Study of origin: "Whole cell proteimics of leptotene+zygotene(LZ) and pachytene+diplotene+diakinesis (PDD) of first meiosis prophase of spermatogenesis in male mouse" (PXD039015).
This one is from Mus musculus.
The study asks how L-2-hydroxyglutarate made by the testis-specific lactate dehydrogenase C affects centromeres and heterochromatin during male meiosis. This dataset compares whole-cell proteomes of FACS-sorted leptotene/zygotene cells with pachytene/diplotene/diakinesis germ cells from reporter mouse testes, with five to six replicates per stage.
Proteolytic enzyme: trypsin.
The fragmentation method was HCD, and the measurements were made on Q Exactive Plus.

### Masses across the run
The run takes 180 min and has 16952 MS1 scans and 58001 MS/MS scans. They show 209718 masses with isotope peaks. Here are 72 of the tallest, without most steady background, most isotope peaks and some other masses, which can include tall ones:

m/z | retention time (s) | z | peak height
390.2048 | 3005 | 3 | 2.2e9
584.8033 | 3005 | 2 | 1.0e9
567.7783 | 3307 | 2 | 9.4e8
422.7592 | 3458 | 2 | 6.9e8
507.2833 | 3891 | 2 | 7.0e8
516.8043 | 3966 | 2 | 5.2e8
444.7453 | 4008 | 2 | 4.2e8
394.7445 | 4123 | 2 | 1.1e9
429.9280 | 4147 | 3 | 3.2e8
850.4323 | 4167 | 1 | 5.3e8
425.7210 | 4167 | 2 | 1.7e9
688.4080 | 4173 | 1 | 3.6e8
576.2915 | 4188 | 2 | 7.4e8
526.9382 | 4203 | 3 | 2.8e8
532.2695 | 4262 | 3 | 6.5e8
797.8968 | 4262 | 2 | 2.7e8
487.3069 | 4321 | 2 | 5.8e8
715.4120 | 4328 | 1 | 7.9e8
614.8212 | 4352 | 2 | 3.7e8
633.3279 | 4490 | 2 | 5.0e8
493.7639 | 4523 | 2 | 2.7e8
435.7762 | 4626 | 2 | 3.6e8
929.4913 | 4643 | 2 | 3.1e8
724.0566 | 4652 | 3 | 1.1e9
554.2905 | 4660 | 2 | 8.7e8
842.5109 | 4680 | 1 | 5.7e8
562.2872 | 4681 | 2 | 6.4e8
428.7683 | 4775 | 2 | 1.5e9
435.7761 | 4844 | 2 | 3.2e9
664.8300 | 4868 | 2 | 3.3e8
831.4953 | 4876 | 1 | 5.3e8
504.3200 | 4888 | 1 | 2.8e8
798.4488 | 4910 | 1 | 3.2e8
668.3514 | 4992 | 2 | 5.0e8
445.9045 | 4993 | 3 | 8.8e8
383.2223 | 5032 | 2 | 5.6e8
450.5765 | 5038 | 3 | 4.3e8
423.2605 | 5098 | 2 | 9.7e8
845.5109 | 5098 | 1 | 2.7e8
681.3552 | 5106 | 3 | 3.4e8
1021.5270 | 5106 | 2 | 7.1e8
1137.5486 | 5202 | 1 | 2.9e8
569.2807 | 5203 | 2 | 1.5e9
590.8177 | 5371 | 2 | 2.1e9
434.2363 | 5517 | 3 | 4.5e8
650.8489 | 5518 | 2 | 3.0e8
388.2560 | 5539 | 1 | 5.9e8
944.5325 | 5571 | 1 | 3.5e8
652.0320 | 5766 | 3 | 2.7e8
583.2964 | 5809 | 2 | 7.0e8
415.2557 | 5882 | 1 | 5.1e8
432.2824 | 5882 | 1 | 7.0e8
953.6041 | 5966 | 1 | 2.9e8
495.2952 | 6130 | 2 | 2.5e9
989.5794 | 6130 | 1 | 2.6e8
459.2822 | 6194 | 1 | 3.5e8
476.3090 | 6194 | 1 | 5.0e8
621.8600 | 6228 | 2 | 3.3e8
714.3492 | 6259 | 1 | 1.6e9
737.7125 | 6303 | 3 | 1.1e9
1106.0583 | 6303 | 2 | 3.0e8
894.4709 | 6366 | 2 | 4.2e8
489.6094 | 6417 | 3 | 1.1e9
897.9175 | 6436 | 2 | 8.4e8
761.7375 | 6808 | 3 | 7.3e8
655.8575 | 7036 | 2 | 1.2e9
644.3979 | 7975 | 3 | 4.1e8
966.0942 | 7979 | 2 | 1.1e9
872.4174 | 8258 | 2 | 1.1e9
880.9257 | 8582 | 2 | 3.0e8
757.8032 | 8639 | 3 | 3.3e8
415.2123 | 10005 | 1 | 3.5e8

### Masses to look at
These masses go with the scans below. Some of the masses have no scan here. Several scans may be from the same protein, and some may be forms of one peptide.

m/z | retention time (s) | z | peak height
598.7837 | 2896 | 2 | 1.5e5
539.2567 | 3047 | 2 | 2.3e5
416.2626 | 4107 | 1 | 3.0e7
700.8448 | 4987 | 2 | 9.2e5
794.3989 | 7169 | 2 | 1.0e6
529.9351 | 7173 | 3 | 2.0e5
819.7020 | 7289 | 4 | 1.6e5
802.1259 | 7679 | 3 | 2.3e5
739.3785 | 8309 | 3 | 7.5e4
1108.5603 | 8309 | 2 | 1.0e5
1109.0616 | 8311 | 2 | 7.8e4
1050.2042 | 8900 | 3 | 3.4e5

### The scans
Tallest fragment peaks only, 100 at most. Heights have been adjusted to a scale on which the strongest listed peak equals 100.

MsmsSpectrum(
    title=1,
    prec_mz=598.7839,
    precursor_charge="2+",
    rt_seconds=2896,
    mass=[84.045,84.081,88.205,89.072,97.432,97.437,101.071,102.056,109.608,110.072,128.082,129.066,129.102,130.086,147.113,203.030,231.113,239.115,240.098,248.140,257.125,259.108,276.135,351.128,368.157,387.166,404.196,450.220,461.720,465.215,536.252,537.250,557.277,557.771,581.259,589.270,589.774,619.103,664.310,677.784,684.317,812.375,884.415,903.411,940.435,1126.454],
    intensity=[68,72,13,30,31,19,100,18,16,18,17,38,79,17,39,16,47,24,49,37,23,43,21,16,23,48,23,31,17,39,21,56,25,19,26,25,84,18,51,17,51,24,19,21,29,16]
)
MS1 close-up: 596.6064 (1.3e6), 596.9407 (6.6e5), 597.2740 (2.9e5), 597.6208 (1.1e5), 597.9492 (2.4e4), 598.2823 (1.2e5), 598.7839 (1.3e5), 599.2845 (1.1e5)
Annotation: 147.113 is y1, 450.220 is y4, 537.250 is y5, 684.317 is y6, 812.375 is y7, 940.435 is y8, 257.125 is b2, 129.102 is y1-H2O, 130.086 is y1-NH3, 461.720 is y8-H2O^2+, 239.115 is b2-H2O, 240.098 is b2-NH3, 368.157 is b3-NH3, 101.071 is a1, 589.774 is parent-H2O^2+, 84.045 is immonium E-H2O, 84.081 is immonium K-NH3, 102.056 is immonium E
Possible identities:
  QQQQFSSSEK (99%)
Protein: Trimeric intracellular cation channel type B (Tmem38b, Q9DAV9)

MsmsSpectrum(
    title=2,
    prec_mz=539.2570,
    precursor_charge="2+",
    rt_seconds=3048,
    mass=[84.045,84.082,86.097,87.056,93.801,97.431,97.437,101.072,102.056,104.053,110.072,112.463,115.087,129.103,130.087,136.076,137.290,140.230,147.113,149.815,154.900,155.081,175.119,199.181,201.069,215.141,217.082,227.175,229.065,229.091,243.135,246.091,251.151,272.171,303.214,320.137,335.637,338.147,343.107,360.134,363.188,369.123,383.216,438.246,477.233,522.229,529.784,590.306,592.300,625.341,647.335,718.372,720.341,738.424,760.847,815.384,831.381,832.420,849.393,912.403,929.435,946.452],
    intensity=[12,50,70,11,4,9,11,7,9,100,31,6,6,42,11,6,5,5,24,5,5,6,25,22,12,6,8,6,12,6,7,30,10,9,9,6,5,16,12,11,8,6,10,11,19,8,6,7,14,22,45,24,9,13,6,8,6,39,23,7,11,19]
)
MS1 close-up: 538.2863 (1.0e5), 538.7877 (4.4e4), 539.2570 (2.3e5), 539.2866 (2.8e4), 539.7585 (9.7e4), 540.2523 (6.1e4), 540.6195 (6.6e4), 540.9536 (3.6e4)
Annotation: 147.113 is y1, 363.188 is y3, 477.233 is y4, 590.306 is y5, 647.335 is y6, 718.372 is y7, 832.420 is y8, 946.452 is y9, 246.091 is b2, 360.134 is b3, 129.103 is y1-H2O, 130.087 is y1-NH3, 815.384 is y8-NH3, 929.435 is y9-NH3, 229.065 is b2-NH3, 343.107 is b3-NH3, 217.082 is SE internal, 229.091 is NN internal, 84.045 is immonium E-H2O, 84.082 is immonium K-NH3, 86.097 is immonium L/I, 87.056 is immonium N, 102.056 is immonium E, 104.053 is immonium M
Possible identities:
  MNNAGLNSEK (99%)
Protein: Bleomycin hydrolase (Blmh, Q8R016)

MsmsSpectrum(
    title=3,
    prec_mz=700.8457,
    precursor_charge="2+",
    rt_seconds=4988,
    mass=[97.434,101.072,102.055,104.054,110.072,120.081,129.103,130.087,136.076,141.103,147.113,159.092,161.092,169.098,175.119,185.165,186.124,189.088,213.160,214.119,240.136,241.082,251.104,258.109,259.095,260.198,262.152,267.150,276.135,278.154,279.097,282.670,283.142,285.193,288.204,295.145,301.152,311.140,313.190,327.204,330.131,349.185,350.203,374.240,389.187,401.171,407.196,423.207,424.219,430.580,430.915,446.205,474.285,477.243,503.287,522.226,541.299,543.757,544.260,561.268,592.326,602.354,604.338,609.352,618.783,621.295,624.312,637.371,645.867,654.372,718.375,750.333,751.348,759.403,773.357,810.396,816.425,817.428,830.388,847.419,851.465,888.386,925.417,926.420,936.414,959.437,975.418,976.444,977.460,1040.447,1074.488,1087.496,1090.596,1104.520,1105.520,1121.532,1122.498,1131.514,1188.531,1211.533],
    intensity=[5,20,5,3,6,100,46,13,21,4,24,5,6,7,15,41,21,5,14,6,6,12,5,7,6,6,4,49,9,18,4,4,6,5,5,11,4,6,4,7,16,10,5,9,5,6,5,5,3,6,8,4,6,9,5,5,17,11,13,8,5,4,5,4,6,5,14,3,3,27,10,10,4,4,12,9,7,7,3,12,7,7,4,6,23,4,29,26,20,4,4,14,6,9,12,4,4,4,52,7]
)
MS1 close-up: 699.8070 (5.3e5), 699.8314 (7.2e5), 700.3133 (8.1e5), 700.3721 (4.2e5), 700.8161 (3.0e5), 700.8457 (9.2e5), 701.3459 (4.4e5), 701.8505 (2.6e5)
Annotation: 175.119 is y1, 773.357 is y6, 888.386 is y7, 975.418 is y8, 1074.488 is y9, 1131.514 is y10, 1188.531 is y11, 213.160 is b2, 327.204 is b4, 185.165 is a2, 136.076 is immonium Y
Possible identities:
  IVGGVSDANSYYR (99%)
Protein: Trimeric intracellular cation channel type B (Tmem38b, Q9DAV9)

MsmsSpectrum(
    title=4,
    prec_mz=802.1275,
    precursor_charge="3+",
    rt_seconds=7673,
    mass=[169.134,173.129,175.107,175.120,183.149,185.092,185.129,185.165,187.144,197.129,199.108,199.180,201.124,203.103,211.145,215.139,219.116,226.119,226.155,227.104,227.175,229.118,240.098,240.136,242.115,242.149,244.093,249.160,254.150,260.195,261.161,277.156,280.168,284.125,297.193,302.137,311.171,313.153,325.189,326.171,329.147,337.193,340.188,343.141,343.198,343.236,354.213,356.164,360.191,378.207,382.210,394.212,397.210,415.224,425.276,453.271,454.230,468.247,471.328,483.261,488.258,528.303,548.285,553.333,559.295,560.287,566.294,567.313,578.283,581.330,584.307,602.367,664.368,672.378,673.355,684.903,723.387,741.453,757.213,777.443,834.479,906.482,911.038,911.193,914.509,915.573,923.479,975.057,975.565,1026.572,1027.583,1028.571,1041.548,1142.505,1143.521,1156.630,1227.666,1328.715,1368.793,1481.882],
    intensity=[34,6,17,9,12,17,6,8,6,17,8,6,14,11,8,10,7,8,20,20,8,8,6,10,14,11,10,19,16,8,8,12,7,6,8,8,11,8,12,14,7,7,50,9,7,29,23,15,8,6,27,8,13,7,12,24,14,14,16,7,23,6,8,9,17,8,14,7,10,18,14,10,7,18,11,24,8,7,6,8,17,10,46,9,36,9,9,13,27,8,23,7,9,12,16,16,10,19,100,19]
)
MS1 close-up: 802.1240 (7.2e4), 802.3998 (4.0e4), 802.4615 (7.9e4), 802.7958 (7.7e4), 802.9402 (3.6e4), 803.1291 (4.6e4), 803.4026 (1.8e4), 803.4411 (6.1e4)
Annotation: 343.236 is y3, 471.328 is y4, 602.367 is y5, 915.573 is y8, 1368.793 is y12, 684.903 is y12^2+, 1481.882 is y13, 741.453 is y13^2+, 911.038 is y16^2+, 975.057 is y18^2+, 203.103 is b2, 584.307 is b7, 923.479 is b10, 185.092 is b2-H2O, 242.115 is b3-H2O, 566.294 is b7-H2O, 175.107 is a2, 226.119 is GAP internal, 254.150 is GPV internal, 311.171 is GPVG internal, 325.189 is PVGA internal, 326.171 is PLD internal, 340.188 is PEL internal, 453.271 is PELL internal, 454.230 is PLDQ internal, 567.313 is PLDQL internal, 975.565 is y18^2+ isotope
Possible identities:
  TTGPVGAPELLPLDQLSLMKPVK (90%)
Protein: Transcriptional-regulating factor 1 (Trerf1, Q8BXJ2)

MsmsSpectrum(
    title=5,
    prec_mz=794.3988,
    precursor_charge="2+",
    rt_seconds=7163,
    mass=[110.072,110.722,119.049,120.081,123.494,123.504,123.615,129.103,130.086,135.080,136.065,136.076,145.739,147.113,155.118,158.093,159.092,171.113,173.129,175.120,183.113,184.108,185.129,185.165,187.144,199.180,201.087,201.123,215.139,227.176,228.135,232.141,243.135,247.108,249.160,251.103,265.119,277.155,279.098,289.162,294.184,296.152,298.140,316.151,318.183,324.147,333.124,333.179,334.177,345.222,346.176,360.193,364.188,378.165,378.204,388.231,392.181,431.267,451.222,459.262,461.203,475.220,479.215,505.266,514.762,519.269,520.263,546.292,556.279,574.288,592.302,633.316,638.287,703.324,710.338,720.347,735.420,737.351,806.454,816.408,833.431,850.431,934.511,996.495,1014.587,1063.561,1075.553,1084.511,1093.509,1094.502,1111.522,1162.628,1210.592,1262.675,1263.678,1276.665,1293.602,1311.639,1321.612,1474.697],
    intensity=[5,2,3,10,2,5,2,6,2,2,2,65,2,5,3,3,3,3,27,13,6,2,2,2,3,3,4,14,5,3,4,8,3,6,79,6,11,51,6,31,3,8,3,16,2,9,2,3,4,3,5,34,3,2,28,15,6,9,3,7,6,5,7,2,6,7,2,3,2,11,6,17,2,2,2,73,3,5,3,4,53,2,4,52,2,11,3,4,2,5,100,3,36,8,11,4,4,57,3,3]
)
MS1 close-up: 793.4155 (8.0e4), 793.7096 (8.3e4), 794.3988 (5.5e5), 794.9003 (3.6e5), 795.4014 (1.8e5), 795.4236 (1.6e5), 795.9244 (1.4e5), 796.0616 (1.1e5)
Annotation: 175.120 is y1, 232.141 is y2, 289.162 is y3, 388.231 is y4, 519.269 is y5, 633.316 is y6, 720.347 is y7, 833.431 is y8, 996.495 is y9, 1111.522 is y10, 1210.592 is y11, 1311.639 is y12, 1474.697 is y13, 277.155 is b2, 378.204 is b3, 592.302 is b5, 158.093 is y1-NH3, 703.324 is y7-NH3, 816.408 is y8-NH3, 1093.509 is y10-H2O, 1094.502 is y10-NH3, 360.193 is b3-H2O, 459.262 is b4-H2O, 574.288 is b5-H2O, 737.351 is b6-H2O, 850.431 is b7-H2O, 249.160 is a2, 173.129 is TV-CO internal, 183.113 is TV-H2O internal, 201.123 is TV internal, 247.108 is YT-H2O internal, 251.103 is DY-CO internal, 265.119 is YT internal, 279.098 is DY internal, 298.140 is TVD-H2O internal, 316.151 is TVD internal, 333.124 is SNM internal, 346.176 is YTV-H2O internal, 364.188 is YTV internal, 378.165 is VDY internal, 392.181 is DYL internal, 479.215 is YTVD internal, 136.076 is immonium Y
Possible identities:
  LYTVDYLSNMVGGR (99%)
Protein: Bleomycin hydrolase (Blmh, Q8R016)

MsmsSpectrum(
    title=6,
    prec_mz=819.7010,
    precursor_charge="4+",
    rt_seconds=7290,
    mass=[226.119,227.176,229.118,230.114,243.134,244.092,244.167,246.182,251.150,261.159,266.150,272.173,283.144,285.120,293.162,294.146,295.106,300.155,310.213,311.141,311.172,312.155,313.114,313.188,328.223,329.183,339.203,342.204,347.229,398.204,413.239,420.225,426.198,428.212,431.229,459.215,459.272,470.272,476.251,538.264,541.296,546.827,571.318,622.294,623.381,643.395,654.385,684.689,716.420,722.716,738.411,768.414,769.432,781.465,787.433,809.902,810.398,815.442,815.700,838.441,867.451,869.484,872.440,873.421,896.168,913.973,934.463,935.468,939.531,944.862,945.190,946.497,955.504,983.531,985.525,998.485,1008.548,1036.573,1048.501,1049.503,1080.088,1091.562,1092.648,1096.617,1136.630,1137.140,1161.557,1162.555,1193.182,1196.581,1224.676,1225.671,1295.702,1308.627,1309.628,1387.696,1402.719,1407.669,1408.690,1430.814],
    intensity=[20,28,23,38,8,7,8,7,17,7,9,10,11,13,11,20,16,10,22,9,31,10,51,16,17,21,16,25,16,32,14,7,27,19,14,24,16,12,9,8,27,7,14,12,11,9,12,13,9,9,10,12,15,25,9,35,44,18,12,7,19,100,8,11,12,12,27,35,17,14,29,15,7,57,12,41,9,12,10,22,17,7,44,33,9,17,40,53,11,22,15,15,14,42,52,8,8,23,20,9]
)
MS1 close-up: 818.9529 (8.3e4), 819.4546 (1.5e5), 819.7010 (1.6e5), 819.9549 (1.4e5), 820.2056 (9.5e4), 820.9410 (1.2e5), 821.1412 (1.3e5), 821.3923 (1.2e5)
Annotation: 272.173 is y2, 470.272 is y4, 571.318 is y5, 781.465 is y7, 1092.648 is y10, 546.827 is y10^2+, 1430.814 is y13, 939.531 is y18^2+, 1036.573 is y20^2+, 1080.088 is y21^2+, 1136.630 is y22^2+, 1193.182 is y23^2+, 944.862 is y27^3+, 787.433 is y31^4+, 313.114 is b4-NH3, 426.198 is b5-NH3, 872.440 is b9-H2O, 873.421 is b9-NH3, 985.525 is b10-H2O, 913.973 is b19-H2O^2+, 945.190 is y27^3+ isotope, 1137.140 is y22^2+ isotope
Possible identities:
  QGSGLFSNVLISGHGPGVHPQLPLTPLTPTPR selected as M+1 (85%)
Protein: Transcriptional-regulating factor 1 (Trerf1, Q8BXJ2)

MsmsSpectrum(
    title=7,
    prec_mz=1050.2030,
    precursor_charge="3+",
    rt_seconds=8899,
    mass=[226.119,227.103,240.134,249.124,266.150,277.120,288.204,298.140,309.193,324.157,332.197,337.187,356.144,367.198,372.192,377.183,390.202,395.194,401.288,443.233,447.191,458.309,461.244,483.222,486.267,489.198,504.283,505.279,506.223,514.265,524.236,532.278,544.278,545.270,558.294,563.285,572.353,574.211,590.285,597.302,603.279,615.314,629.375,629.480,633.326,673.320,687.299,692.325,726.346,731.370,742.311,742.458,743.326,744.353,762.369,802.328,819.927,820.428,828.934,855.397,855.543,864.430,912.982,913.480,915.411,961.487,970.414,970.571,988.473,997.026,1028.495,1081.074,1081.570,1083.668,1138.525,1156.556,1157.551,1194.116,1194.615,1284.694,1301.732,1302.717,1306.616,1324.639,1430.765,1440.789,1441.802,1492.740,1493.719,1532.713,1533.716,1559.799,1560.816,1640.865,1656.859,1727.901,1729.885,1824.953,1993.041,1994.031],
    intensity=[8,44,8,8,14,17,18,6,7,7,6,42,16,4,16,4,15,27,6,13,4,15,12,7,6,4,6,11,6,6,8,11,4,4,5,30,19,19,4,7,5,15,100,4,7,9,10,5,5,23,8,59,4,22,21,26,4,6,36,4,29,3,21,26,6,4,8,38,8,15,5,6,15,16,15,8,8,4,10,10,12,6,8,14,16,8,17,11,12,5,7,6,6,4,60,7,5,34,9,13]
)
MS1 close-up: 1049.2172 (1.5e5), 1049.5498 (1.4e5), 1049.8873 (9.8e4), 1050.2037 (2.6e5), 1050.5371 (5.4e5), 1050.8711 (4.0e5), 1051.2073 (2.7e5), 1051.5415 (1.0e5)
Annotation: 288.204 is y2, 401.288 is y3, 458.309 is y4, 572.353 is y5, 629.375 is y6, 742.458 is y7, 855.543 is y8, 970.571 is y9, 1083.668 is y10, 1301.732 is y11, 1430.765 is y12, 1559.799 is y13, 1656.859 is y14, 828.934 is y14^2+, 1727.901 is y15, 1824.953 is y16, 912.982 is y16^2+, 1993.041 is y18, 997.026 is y18^2+, 1081.074 is y20^2+, 1194.116 is y22^2+, 277.120 is b2, 390.202 is b3, 461.244 is b4, 532.278 is b5, 633.326 is b6, 762.369 is b7, 988.473 is b9, 1156.556 is b11, 1324.639 is b13, 1492.740 is b15, 1284.694 is y11-NH3, 819.927 is y14-H2O^2+, 820.428 is y14-NH3^2+, 372.192 is b3-H2O, 443.233 is b4-H2O, 514.265 is b5-H2O, 615.314 is b6-H2O, 744.353 is b7-H2O, 249.124 is a2, 504.283 is a5, 227.103 is EP internal, 240.134 is APA internal, 266.150 is PAP internal, 298.140 is EPA internal, 324.157 is PEP internal, 332.197 is FLA internal, 337.187 is PAPA internal, 356.144 is EPE internal, 395.194 is PEPA internal, 447.191 is W[+31.9898]LD internal, 505.279 is PAPAPA internal, 524.236 is PAPEE internal, 563.285 is PEPAPA internal, 687.299 is PEEW[+31.9898]L internal, 742.311 is PAPEEW[+31.9898] internal, 802.328 is PEEW[+31.9898]LD internal, 913.480 is y16^2+ isotope, 1081.570 is y20^2+ isotope, 1157.551 is b11 isotope, 1194.615 is y22^2+ isotope, 1560.816 is y13 isotope, 1994.031 is y18 isotope
Possible identities:
  EFLAATEPEPAPAPAPEEW[+31.9898]LDILGNGLLR (90%)
Protein: Peptidyl-prolyl cis-trans isomerase FKBP8 (Fkbp8, O35465)

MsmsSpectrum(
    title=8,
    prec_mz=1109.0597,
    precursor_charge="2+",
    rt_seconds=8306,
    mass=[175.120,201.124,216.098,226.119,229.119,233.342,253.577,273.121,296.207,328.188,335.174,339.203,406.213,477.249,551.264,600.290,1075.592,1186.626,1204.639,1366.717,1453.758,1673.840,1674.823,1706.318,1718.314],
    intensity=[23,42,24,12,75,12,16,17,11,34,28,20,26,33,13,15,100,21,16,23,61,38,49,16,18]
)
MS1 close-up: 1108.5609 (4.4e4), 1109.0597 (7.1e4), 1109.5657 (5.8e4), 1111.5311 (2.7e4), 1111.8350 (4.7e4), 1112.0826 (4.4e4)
Annotation: 335.174 is y3, 406.213 is y4, 477.249 is y5, 1075.592 is y10, 1366.717 is y12, 1453.758 is y13, 1673.840 is y15, 229.119 is b2, 328.188 is b3, 600.290 is b6, 1186.626 is y11-NH3, 201.124 is a2, 216.098 is SQ internal, 226.119 is QP internal, 273.121 is SQG internal, 339.203 is QPI internal
Possible identities:
  DLVSQGYSYQPIQFLAAGMK selected as M+1 (99%)
Protein: Trimeric intracellular cation channel type B (Tmem38b, Q9DAV9)

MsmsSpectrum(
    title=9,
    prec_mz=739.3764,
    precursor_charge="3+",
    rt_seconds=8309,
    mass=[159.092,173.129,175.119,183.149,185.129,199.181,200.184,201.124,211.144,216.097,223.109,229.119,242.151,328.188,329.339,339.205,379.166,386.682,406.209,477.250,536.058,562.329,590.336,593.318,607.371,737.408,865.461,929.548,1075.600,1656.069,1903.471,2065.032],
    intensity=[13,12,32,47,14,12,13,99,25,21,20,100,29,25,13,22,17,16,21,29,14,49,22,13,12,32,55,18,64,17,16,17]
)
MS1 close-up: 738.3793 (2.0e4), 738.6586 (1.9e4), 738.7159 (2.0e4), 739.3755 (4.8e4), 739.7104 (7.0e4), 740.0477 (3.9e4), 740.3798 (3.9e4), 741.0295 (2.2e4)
Annotation: 406.209 is y4, 477.250 is y5, 590.336 is y6, 737.408 is y7, 865.461 is y8, 1075.600 is y10, 229.119 is b2, 328.188 is b3, 201.124 is a2, 183.149 is PI-CO internal, 185.129 is LA internal, 211.144 is PI internal, 216.097 is SQ internal, 242.151 is IQ internal, 339.205 is QPI internal
Possible identities:
  DLVSQGYSYQPIQFLAAGMK (90%)
Protein: Trimeric intracellular cation channel type B (Tmem38b, Q9DAV9)

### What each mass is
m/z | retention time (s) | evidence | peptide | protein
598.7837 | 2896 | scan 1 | QQQQFSSSEK | Tmem38b
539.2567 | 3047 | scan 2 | MNNAGLNSEK | Blmh
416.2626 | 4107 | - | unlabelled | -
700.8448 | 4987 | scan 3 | IVGGVSDANSYYR | Tmem38b
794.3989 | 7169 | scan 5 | LYTVDYLSNMVGGR | Blmh
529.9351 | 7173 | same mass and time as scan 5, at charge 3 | LYTVDYLSNMVGGR | Blmh
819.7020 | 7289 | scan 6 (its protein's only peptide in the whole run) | QGSGLFSNVLISGHGPGVHPQLPLTPLTPTPR selected as M+1 | Trerf1 (rests on one peptide)
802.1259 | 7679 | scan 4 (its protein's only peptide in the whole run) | TTGPVGAPELLPLDQLSLMKPVK | Trerf1 (rests on one peptide)
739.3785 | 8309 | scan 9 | DLVSQGYSYQPIQFLAAGMK | Tmem38b
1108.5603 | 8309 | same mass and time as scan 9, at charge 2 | DLVSQGYSYQPIQFLAAGMK | Tmem38b
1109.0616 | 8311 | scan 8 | DLVSQGYSYQPIQFLAAGMK selected as M+1 | Tmem38b
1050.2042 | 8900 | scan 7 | EFLAATEPEPAPAPAPEEW[+31.9898]LDILGNGLLR | Fkbp8

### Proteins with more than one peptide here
- Scans 1, 3, 8 and 9: 3 peptides of Trimeric intracellular cation channel type B (Tmem38b, Q9DAV9). These scans cover residues 99-118, 126-138 and 249-258 of its 292 residues.
- Scans 2 and 5: 2 peptides of Bleomycin hydrolase (Blmh, Q8R016). These scans cover residues 1-10 and 283-296 of its 455 residues.
- Scans 4 and 6: 2 peptides of Transcriptional-regulating factor 1 (Trerf1, Q8BXJ2). These scans cover residues 725-756 and 1141-1163 of its 1205 residues.